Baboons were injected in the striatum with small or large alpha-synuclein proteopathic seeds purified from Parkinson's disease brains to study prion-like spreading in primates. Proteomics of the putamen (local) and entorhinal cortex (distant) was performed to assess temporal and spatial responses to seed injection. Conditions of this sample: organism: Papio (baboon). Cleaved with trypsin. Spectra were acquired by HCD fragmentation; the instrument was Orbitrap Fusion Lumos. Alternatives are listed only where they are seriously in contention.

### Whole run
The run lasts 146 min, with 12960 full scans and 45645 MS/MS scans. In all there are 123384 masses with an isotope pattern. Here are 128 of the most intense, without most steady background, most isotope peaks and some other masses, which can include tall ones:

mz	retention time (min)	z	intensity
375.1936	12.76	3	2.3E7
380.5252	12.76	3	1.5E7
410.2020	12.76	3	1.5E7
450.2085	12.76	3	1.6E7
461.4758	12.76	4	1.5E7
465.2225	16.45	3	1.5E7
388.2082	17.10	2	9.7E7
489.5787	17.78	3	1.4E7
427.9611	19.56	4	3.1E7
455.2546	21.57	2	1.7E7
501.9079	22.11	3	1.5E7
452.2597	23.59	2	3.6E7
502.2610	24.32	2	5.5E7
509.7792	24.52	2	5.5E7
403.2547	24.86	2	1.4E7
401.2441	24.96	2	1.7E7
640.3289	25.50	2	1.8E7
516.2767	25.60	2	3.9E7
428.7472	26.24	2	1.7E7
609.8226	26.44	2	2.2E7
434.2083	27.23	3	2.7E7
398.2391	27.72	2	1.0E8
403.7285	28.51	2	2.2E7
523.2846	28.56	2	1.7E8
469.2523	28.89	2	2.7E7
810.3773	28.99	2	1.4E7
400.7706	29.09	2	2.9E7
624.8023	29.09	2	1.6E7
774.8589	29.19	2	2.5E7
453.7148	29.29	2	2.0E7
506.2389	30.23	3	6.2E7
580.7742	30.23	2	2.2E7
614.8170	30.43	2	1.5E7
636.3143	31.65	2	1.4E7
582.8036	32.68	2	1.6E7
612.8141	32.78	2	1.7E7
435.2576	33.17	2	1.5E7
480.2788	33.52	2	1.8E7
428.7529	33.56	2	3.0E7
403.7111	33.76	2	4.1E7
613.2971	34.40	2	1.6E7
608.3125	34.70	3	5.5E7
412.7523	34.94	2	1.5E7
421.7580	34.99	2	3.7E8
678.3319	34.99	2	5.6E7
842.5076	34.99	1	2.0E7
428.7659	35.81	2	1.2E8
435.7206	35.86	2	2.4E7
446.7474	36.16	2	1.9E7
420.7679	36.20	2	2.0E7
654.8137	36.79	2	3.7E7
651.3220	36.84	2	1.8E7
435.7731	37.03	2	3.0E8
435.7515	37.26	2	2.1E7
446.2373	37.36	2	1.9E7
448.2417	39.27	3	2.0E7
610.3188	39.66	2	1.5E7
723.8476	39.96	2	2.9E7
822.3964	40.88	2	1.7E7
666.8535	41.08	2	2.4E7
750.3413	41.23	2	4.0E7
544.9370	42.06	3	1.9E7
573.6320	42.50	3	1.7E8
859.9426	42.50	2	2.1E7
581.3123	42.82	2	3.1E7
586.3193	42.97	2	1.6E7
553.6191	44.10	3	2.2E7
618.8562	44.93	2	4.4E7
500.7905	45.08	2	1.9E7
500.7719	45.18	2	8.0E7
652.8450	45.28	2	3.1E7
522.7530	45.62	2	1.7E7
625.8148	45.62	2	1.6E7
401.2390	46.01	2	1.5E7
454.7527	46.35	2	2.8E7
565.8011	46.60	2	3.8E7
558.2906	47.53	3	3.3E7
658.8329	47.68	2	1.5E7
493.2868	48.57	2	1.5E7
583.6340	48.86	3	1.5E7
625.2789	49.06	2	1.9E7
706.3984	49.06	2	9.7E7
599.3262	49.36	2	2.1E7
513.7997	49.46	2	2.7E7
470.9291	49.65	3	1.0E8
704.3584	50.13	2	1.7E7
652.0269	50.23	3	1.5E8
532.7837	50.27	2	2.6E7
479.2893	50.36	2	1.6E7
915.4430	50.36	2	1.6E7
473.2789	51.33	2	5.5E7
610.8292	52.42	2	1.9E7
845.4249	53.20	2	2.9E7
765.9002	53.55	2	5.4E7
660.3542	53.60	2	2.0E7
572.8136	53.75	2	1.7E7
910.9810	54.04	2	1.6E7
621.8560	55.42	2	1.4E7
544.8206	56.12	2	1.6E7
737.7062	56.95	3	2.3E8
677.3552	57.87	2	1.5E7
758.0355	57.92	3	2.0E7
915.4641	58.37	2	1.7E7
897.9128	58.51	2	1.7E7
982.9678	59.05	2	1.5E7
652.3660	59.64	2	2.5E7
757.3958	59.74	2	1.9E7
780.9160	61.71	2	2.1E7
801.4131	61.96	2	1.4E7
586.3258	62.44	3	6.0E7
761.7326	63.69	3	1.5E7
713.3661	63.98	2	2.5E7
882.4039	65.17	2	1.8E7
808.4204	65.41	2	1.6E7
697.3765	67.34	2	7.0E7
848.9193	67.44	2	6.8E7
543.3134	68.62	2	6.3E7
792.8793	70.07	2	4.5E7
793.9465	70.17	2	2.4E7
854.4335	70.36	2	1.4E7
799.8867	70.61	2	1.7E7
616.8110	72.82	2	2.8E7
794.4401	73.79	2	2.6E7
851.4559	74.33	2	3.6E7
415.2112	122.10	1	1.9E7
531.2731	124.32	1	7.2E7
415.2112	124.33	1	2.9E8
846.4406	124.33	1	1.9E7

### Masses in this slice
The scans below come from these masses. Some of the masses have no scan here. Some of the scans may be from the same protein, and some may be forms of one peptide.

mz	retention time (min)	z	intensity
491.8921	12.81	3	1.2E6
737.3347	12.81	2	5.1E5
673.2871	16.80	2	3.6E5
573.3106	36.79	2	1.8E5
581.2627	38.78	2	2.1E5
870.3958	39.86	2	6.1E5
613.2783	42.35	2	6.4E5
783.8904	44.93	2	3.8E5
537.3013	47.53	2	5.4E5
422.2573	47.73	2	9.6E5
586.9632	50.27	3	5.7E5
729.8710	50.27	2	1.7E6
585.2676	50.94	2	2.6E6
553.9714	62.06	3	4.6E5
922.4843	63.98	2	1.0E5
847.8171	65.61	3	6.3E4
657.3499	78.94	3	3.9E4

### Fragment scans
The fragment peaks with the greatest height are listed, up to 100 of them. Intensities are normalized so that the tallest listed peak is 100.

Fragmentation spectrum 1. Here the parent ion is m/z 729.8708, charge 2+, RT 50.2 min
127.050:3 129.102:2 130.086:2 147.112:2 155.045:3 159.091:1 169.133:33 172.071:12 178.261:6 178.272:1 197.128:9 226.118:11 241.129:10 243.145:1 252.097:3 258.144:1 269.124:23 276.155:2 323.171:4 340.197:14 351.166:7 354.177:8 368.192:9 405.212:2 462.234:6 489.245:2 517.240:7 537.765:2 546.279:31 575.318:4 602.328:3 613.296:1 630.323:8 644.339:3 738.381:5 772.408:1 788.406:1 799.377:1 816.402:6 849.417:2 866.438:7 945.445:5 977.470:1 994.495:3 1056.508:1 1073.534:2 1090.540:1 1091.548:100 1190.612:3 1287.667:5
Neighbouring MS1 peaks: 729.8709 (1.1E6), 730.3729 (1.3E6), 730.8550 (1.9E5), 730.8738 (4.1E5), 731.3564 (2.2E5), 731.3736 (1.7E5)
Top candidate: GNPVPQQYLWEK
Confidence in the match: 99%
Source protein: Cell adhesion molecule 3 (A0A096NQF2, Papio anubis)
Peaks accounted for:
y1-18: 129.10
y1-17: 130.09
y1: 147.11
b2-17: 155.05
W immonium: 159.09
int. PV-28: 169.13
b2: 172.07
int. PV: 197.13
int. PQ: 226.12
a3: 241.13
b3-17: 252.10
y2-18: 258.14
b3: 269.12
y2: 276.16
a4: 340.20
b4-17: 351.17
int. PQQ: 354.18
b4: 368.19
int. QYL: 405.21
y3: 462.23
int. PQQY: 517.24
y8-17^2: 537.77
y8^2: 546.28
y4: 575.32
int. PQQYL: 630.32
y10^2: 644.34
y5: 738.38
int. PQQYLW: 816.40
y6-17: 849.42
y6: 866.44
y7-17: 977.47
y7: 994.50
y8-18: 1073.53
y8: 1091.55
y9: 1190.61
y10: 1287.67

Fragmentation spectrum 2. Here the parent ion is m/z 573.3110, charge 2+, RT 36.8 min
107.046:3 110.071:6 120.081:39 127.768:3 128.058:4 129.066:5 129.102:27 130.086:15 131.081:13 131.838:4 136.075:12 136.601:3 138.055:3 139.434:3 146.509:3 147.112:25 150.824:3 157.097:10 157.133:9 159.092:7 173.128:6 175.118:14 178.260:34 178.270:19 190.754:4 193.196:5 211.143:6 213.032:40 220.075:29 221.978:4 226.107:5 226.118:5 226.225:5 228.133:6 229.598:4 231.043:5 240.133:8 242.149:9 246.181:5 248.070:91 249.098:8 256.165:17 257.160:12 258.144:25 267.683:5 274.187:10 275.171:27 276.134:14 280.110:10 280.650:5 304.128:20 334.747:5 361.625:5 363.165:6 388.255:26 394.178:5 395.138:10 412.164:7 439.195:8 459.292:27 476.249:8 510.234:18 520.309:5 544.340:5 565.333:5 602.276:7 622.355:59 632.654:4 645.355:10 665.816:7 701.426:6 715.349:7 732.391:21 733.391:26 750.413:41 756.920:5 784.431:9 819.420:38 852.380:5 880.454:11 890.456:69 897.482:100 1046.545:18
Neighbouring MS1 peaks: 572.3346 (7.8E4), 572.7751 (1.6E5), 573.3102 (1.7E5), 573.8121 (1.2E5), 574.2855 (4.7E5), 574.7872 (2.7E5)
Top candidate: VGVASSEELVR
Confidence in the match: 99%
Source protein: Synaptosomal-associated protein 29 (SNAP29, A0A8I5NPU5, Papio anubis)
Peaks accounted for:
a2: 129.10
b2: 157.10
y1: 175.12
int. GVA: 228.13
int. VAS-18: 240.13
b3: 256.17
y2-17: 257.16
int. VAS: 258.14
y2: 274.19
y5: 645.36
y6: 732.39
y7: 819.42
y8: 890.46
y10: 1046.55

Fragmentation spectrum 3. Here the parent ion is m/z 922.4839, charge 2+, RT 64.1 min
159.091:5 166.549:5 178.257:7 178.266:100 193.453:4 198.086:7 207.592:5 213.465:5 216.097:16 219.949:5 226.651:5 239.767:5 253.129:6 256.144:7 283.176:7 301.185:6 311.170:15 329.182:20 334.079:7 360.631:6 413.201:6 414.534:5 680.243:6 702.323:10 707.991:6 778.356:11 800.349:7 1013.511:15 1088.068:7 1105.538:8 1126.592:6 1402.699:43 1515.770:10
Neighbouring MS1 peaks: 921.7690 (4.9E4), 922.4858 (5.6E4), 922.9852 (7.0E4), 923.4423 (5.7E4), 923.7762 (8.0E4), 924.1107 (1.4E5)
Top candidate: NTILPTVDLVSQETGEK
Confidence in the match: 90%
Source protein: non-specific serine/threonine protein kinase (SLK, A0A096P6H9, Papio anubis)
Peaks accounted for:
b2-18: 198.09
b2: 216.10
a3: 301.19
b3-18: 311.17
b3: 329.18
int. PTVD: 413.20
y7: 778.36
y10: 1105.54
y13: 1402.70
y14: 1515.77

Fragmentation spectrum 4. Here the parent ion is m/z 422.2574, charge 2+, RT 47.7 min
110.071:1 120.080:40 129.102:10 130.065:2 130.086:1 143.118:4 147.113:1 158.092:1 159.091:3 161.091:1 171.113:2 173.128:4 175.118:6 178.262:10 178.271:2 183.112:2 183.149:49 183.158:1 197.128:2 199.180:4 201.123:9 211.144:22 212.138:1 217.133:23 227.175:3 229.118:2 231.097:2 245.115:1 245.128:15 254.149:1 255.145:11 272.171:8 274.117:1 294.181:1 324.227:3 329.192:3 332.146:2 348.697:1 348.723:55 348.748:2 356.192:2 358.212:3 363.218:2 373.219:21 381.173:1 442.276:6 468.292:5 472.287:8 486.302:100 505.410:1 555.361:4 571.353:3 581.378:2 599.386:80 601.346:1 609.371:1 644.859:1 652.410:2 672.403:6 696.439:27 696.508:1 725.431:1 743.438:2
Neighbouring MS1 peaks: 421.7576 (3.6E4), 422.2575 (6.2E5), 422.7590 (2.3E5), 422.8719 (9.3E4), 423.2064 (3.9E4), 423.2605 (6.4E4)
Top candidate: FPIITPR
Confidence in the match: 99%
Source protein: Hyaluronan and proteoglycan link protein 2 (HAPLN2, A0A096MRW4, Papio anubis)
Peaks accounted for:
F immonium: 120.08
y1-17: 158.09
y1: 175.12
int. PI-28: 183.15
int. II-28: 199.18
int. PI: 211.14
a2: 217.13
int. II: 227.18
b2: 245.13
y2-17: 255.15
y2: 272.17
int. PII: 324.23
y6^2: 348.72
y3-17: 356.19
b3: 358.21
y3: 373.22
y4-18: 468.29
y4: 486.30
y5-18: 581.38
y5: 599.39
y6: 696.44

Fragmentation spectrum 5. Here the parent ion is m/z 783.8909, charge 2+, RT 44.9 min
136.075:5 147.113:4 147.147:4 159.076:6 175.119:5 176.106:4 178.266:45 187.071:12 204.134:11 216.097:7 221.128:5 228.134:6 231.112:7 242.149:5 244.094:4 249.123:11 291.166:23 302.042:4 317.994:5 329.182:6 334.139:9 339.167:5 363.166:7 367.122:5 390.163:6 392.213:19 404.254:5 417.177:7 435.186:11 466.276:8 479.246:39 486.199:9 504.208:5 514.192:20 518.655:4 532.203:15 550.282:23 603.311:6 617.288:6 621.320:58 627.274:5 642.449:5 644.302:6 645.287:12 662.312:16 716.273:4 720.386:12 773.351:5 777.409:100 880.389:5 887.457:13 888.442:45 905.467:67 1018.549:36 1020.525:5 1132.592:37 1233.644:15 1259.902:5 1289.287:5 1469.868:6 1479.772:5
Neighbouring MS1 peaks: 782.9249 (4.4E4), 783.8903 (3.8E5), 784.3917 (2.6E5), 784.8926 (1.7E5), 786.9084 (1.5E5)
Top candidate: GEFTNLQGVAASTSGK
Confidence in the match: 99%
Source protein: Tripartite motif-containing protein 2 (TRIM2, A0A2I3N4T3, Papio anubis)
Peaks accounted for:
y1: 147.11
a2: 159.08
b2: 187.07
y2: 204.13
int. TN: 216.10
int. FT-28: 221.13
int. NL: 228.13
int. FT-18: 231.11
int. LQ: 242.15
int. FT: 249.12
y3: 291.17
int. TNL: 329.18
b3: 334.14
int. FTN: 363.17
y4: 392.21
b4-18: 417.18
b4: 435.19
y5: 479.25
b5-17: 532.20
y6: 550.28
y7-18: 603.31
y7: 621.32
b6-18: 644.30
b6-17: 645.29
b6: 662.31
y8: 720.39
b7-17: 773.35
y9: 777.41
y10-18: 887.46
y10-17: 888.44
y10: 905.47
y11: 1018.55
y12: 1132.59
y13: 1233.64

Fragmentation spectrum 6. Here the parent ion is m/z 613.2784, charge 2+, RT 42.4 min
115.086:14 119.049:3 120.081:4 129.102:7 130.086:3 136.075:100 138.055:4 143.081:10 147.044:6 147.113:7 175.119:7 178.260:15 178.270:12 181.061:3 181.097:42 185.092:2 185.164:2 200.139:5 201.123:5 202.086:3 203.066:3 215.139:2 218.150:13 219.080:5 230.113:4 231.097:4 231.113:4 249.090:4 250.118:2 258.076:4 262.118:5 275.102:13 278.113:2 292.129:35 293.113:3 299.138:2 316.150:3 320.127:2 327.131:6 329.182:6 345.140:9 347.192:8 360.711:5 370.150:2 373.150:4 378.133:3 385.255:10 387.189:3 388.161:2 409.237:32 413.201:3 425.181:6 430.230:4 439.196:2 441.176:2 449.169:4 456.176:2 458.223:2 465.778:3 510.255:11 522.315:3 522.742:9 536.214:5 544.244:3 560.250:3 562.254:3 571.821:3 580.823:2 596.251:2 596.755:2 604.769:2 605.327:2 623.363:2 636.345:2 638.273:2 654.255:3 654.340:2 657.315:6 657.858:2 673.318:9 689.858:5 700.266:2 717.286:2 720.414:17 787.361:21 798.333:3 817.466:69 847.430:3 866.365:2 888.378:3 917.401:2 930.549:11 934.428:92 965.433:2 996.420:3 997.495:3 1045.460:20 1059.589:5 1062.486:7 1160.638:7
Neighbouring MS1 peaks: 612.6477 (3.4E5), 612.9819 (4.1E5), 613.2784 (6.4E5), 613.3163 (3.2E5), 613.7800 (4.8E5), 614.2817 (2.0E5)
Top candidate: YQFNYYEAK
Confidence in the match: 99%
Source protein: Hyaluronan and proteoglycan link protein 2 (HAPLN2, A0A096MRW4, Papio anubis)
Peaks accounted for:
F immonium: 120.08
y1-18: 129.10
y1-17: 130.09
Y immonium: 136.08
y1: 147.11
y2-18: 200.14
y2-17: 201.12
y2: 218.15
int. NY-28: 250.12
int. FN: 262.12
b2-17: 275.10
int. NY: 278.11
b2: 292.13
int. YE: 293.11
int. YY-28: 299.14
int. YY: 327.13
y3-18: 329.18
y3: 347.19
int. FNY: 425.18
b3: 439.20
int. NYY: 441.18
int. YYE: 456.18
y4: 510.26
y8-18^2: 522.74
b4-17: 536.21
prec-17^2: 604.77
y5: 673.32
y6: 787.36
y7-17: 917.40
y7: 934.43
y8-17: 1045.46
y8: 1062.49
Probably mixed in: AASDIAM[+15.9949]TELPPTHPIR, charge 3, m/z 612.65; its peaks: b2 143.08, y1 175.12, b3 230.11, b4 345.14, y3 385.26, b5 458.22, y4 522.32, y5 623.36, y6 720.41, y7 817.47, y8 930.55, y9 1059.59, y10 1160.64

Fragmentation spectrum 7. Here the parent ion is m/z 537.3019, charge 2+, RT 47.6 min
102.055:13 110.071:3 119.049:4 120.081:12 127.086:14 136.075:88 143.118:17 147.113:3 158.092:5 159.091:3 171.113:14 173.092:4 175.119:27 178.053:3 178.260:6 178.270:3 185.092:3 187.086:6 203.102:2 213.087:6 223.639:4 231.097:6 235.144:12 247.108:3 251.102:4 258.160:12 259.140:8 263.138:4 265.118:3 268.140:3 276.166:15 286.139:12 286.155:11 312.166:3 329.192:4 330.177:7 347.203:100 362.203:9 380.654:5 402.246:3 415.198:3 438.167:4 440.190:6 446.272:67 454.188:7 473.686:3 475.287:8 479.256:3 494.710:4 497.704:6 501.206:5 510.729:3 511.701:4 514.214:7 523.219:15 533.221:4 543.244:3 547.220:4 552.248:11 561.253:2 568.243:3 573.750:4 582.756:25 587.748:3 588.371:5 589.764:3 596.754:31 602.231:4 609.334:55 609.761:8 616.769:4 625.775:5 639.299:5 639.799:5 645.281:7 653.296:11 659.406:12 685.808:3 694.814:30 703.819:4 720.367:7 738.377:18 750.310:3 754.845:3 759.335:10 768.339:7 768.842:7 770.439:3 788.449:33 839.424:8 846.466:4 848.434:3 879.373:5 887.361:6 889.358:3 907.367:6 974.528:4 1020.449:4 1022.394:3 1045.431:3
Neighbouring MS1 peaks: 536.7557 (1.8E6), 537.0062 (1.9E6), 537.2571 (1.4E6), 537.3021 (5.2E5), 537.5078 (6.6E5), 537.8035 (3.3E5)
Top candidate: VWEAIISQK
Confidence in the match: 90%
Source protein: Phosphodiesterase (PDE2A, A0A2I3MVC2, Papio anubis)
Peaks accounted for:
E immonium: 102.06
y1: 147.11
W immonium: 159.09
a2: 258.16
b2: 286.16
y3: 362.20
b3: 415.20
y4: 475.29
y8-17^2: 479.26
y5: 588.37
y6: 659.41
y7-18: 770.44
y7: 788.45
y8: 974.53
Probably mixed in: VADPDHDHTGFLTEYVATR, charge 4, m/z 536.76; its peaks: b2 171.11, y1 175.12, y2 276.17, b3 286.14, y3 347.20, y4 446.27, y5 609.33, y6 738.38, b7 750.31, y7 839.42, b8 887.36, b10 1045.43

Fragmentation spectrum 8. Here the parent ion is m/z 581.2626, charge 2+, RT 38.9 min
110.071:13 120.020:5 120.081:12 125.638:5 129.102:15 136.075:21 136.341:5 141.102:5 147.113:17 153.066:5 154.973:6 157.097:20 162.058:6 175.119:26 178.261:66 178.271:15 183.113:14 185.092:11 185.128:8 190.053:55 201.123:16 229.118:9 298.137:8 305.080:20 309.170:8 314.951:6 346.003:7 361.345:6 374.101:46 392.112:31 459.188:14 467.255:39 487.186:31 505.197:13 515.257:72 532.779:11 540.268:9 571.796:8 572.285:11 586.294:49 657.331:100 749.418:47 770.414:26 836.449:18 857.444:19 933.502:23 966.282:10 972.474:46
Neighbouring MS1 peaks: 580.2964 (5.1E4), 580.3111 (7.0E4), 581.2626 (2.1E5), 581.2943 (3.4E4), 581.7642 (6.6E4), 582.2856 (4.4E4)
Top candidate: [+42.0106]-M[+15.9949]DSLAAPQDR
Confidence in the match: 99%
Source protein: Septin (A0A2I3ND30, Papio anubis)
Peaks accounted for:
a1: 162.06
y1: 175.12
int. SL-18: 183.11
int. LA: 185.13
b1: 190.05
int. SL: 201.12
b2: 305.08
b3-18: 374.10
b3: 392.11
b4-18: 487.19
b4: 505.20
y4: 515.26
y5: 586.29
y6: 657.33
y7: 770.41
y8: 857.44
y9: 972.47

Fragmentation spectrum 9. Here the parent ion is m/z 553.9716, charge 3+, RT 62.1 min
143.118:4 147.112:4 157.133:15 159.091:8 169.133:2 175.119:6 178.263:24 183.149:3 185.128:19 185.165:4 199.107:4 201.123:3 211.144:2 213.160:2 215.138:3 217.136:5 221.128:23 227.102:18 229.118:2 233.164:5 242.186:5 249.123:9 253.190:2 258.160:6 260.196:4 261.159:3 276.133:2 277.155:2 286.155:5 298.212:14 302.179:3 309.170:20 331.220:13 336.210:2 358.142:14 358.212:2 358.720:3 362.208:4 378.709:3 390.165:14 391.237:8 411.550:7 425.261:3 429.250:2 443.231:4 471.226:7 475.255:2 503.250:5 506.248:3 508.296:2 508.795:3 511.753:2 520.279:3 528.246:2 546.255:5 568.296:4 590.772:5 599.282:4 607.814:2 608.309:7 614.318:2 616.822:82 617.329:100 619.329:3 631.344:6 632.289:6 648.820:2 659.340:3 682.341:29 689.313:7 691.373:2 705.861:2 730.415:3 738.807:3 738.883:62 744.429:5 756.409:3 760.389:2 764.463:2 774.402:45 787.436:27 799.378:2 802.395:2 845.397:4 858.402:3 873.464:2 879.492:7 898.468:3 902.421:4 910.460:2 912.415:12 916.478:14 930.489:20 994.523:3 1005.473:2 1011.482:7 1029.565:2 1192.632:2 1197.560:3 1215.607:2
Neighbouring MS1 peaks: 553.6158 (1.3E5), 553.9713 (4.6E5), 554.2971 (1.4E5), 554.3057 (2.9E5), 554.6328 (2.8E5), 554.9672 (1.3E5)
Top candidate: LKPEYLEGLPEMLK
Confidence in the match: 99%
Source protein: a variant or close relative of Glutathione S-transferase (GSTM2, A0A2I3LHQ0, Papio anubis)
Peaks accounted for:
y1: 147.11
b2: 242.19
y2: 260.20
y5^2: 309.17
int. PEM: 358.14
int. PEY: 390.17
y3: 391.24
int. LPEM: 471.23
y4-17: 503.25
y4: 520.28
b5-17: 614.32
y5: 617.33
b5: 631.34
int. PEYLE: 632.29
int. PEYLEG: 689.31
y6: 730.42
b6: 744.43
y7: 787.44
b7: 873.46
y8-18: 898.47
y8: 916.48
b8: 930.49
y9: 1029.57
y10: 1192.63
Probably mixed in: TFLVWVNEEDHLR, charge 3, m/z 553.28; its peaks: y1 175.12, b2 249.12, b3 362.21, y3 425.26, y7 912.42, y8 1011.48, y9 1197.56

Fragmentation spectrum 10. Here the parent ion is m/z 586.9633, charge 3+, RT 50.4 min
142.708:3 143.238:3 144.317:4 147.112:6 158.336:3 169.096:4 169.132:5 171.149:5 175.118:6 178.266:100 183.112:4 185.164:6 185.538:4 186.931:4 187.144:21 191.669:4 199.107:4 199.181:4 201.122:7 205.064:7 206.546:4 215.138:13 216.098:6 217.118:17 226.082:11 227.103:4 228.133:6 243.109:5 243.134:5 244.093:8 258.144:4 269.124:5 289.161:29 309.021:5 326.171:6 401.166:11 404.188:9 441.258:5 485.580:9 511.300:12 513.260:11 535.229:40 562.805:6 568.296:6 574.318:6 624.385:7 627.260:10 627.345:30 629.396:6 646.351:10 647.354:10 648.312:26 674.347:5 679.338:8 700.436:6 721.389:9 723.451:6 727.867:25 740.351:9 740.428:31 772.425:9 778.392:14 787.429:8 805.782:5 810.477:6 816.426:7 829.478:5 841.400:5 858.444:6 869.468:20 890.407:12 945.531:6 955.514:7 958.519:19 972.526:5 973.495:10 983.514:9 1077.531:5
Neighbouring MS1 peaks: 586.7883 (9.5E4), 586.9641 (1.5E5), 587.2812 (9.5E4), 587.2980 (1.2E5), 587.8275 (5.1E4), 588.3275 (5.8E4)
Top candidate: IREDILENQLMDNR
Confidence in the match: 99%
Source protein: a variant or close relative of Glutathione S-transferase (GSTM2, A0A2I3LHQ0, Papio anubis)
Peaks accounted for:
y1: 175.12
y2: 289.16
y3: 404.19
y4: 535.23
b5: 627.35
y5: 648.31
b6: 740.43
b7: 869.47
y7: 890.41
a8: 955.51
b8: 983.51

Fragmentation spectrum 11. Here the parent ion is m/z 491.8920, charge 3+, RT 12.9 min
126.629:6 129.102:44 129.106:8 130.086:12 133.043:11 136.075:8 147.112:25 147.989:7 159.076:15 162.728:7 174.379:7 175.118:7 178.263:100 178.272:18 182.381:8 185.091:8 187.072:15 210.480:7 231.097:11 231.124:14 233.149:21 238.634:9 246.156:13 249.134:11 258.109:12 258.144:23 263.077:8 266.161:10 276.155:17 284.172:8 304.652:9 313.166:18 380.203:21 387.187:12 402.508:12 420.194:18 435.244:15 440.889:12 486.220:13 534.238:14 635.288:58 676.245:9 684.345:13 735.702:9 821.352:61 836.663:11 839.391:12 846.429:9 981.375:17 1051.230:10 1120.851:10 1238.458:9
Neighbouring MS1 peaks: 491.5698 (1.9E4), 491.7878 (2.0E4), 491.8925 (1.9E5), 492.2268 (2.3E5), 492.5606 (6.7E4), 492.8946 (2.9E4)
Top candidate: KHNLC[+57.0215]GETEEEK
Confidence in the match: 99%
Source protein: Glutathione S-transferase (GSTM2, A0A2I3LHQ0, Papio anubis)
Peaks accounted for:
y1-18: 129.10
y1-17: 130.09
C(cam) immonium: 133.04
y1: 147.11
b4-17^2: 238.63
b2-17: 249.13
y2-18: 258.14
b2: 266.16
y2: 276.16
b3: 380.20
y3-18: 387.19
b7^2: 420.19
prec-17^3: 486.22
y4: 534.24
y5: 635.29
y7: 821.35
b7: 839.39
y8: 981.38

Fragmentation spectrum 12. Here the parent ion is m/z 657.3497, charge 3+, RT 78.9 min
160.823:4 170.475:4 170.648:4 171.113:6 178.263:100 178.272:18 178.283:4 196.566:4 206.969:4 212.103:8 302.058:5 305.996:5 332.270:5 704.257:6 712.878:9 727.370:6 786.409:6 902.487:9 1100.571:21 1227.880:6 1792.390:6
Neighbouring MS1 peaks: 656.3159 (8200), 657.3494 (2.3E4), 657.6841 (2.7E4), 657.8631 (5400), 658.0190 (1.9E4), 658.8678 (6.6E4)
Top candidate: LGLDFPNLPYLIDGTH[+57.0215]K
Confidence in the match: 30%
Runners-up: LGLDFPNLPYLID[+57.0215]GTHK, probability 5%; anything else, probability 65%
Source protein: Glutathione S-transferase (GSTM2, A0A2I3LHQ0, Papio anubis), if the peptide is right
Fragments explained for the first candidate:
b2: 171.11
y12^2: 712.88
y6: 727.37
y13^2: 786.41
y9: 1100.57

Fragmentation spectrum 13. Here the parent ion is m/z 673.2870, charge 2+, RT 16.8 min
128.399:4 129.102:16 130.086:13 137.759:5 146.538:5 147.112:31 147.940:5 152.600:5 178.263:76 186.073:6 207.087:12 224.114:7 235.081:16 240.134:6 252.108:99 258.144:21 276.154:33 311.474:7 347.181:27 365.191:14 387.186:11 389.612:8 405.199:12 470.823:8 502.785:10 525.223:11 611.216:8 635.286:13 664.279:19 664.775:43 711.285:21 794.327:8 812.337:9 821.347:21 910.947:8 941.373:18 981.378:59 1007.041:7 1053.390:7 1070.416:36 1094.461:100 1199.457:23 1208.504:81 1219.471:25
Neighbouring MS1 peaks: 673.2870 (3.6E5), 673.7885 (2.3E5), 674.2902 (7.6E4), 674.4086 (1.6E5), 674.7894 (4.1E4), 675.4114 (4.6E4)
Relative to scan 11, the neutral mass is about 128.09 Da lighter. The peaks in common include scan 11's y1, y2, y5, y7 and y8. Shifted by that mass: that scan's b3 to 252.11 (b2 here), b7 to 711.29 (b6 here).
Top candidate: HNLC[+57.0215]GETEEEK
Confidence in the match: 99%
Source protein: Glutathione S-transferase (GSTM2, A0A2I3LHQ0, Papio anubis)
Peaks accounted for:
y1-18: 129.10
y1-17: 130.09
y1: 147.11
a2: 224.11
b2-17: 235.08
b2: 252.11
y2-18: 258.14
y2: 276.15
b3-18: 347.18
b3: 365.19
y3-18: 387.19
y3: 405.20
b4: 525.22
y5: 635.29
prec-18^2: 664.28
prec-17^2: 664.78
b6: 711.29
b7-18: 794.33
b7: 812.34
y7: 821.35
b8: 941.37
y8: 981.38
b9-17: 1053.39
b9: 1070.42
y9: 1094.46
b10: 1199.46
y10: 1208.50

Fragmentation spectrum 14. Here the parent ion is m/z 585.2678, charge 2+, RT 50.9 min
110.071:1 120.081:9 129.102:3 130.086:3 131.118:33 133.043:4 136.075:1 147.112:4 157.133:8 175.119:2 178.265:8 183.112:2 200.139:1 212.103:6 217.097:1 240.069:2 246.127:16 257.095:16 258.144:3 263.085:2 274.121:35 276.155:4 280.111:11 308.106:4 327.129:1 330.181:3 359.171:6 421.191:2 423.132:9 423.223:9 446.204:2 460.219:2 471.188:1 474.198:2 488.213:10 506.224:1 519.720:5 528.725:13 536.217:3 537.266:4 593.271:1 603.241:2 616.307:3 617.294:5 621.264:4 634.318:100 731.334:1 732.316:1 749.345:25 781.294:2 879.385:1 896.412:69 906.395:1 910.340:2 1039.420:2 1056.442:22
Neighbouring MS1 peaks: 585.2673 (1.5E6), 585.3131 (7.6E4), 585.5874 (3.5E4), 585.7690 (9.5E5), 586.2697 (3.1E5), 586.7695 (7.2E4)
Top candidate: LC[+57.0215]FDPNFEK
Confidence in the match: 99%
Source protein: Glutathione S-transferase (GSTM2, A0A2I3LHQ0, Papio anubis)
Peaks accounted for:
F immonium: 120.08
y1-18: 129.10
y1-17: 130.09
C(cam) immonium: 133.04
y1: 147.11
int. PN: 212.10
a2: 246.13
y2-18: 258.14
b2: 274.12
y2: 276.16
int. C[+57.0215]F-28: 280.11
int. C[+57.0215]F: 308.11
int. DPN: 327.13
int. PNF: 359.17
b3: 421.19
int. C[+57.0215]FD: 423.13
y3: 423.22
int. FDPN: 474.20
int. PNFE: 488.21
y8-18^2: 519.72
y8^2: 528.73
b4: 536.22
y4: 537.27
y5-18: 616.31
y5-17: 617.29
y5: 634.32
y6-18: 731.33
y6-17: 732.32
y6: 749.35
y7-17: 879.39
y7: 896.41
y8-17: 1039.42
y8: 1056.44

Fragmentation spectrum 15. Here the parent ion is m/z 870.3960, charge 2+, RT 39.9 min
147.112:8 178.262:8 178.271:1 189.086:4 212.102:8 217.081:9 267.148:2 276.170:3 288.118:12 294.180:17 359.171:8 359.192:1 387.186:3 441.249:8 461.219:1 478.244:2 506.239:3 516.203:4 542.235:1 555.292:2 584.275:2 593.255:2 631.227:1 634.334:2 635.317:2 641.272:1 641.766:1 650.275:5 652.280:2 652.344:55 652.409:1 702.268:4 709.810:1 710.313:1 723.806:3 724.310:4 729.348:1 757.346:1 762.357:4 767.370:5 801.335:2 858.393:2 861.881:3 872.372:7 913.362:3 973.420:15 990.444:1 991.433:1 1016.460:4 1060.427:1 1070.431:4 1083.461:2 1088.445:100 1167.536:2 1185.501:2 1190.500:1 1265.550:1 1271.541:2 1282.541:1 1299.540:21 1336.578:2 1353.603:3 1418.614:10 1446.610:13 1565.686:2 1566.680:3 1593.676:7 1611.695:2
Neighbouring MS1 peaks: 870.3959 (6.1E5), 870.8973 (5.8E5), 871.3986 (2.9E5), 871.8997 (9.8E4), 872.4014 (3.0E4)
Top candidate: no peptide assigned

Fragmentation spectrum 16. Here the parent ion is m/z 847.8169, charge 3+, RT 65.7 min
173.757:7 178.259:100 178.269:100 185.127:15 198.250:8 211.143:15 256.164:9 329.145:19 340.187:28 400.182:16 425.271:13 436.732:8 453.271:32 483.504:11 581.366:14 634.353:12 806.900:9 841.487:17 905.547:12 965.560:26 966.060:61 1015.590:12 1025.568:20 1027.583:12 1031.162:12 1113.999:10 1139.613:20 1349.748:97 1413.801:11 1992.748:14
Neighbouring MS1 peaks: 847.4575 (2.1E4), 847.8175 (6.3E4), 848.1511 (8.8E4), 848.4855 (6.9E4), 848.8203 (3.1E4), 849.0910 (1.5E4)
Top candidate: IAAQEVPIEIKPINPSPLSQLQR
Confidence in the match: 90%
Source protein: Acyl-coenzyme A thioesterase 8 (ACOT8, A0A096NX31, Papio anubis)
Peaks accounted for:
b2: 185.13
b3: 256.16
int. AQE: 329.15
int. PIE: 340.19
int. AAQE: 400.18
int. PIEI: 453.27
int. PIEIK: 581.37
y7: 841.49
y17^2: 965.56
y9: 1025.57
y10: 1139.61
y12: 1349.75

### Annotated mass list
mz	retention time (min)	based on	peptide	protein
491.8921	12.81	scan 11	KHNLC[+57.0215]GETEEEK	GSTM2
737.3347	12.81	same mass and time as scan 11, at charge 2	KHNLC[+57.0215]GETEEEK	GSTM2
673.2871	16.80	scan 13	HNLC[+57.0215]GETEEEK	GSTM2
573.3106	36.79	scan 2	VGVASSEELVR	SNAP29
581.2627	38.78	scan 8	[+42.0106]-M[+15.9949]DSLAAPQDR	Septin (A0A2I3ND30)
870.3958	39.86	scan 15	unassigned	-
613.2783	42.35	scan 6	YQFNYYEAK	HAPLN2
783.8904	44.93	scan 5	GEFTNLQGVAASTSGK	TRIM2
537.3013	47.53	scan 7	VWEAIISQK	PDE2A
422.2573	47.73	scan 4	FPIITPR	HAPLN2
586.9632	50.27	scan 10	IREDILENQLMDNR	a variant or close relative of GSTM2
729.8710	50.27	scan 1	GNPVPQQYLWEK	Cell adhesion molecule 3 (A0A096NQF2)
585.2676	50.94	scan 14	LC[+57.0215]FDPNFEK	GSTM2
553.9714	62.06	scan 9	LKPEYLEGLPEMLK	a variant or close relative of GSTM2
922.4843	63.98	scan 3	NTILPTVDLVSQETGEK	SLK
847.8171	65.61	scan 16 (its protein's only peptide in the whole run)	IAAQEVPIEIKPINPSPLSQLQR	ACOT8 (rests on one peptide)
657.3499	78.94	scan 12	LGLDFPNLPYLIDGTH[+57.0215]K (only a guess)	GSTM2, if the peptide is right

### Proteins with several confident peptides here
- Scans 4 and 6: 2 peptides of Hyaluronan and proteoglycan link protein 2 (HAPLN2, A0A096MRW4, Papio anubis). These scans cover residues 159-167 and 302-308 of its 340 residues.
- Scans 9, 10, 11, 13 and 14: 5 peptides of Glutathione S-transferase (GSTM2, A0A2I3LHQ0, Papio anubis) or of its close relatives. Scan 12 may belong here too.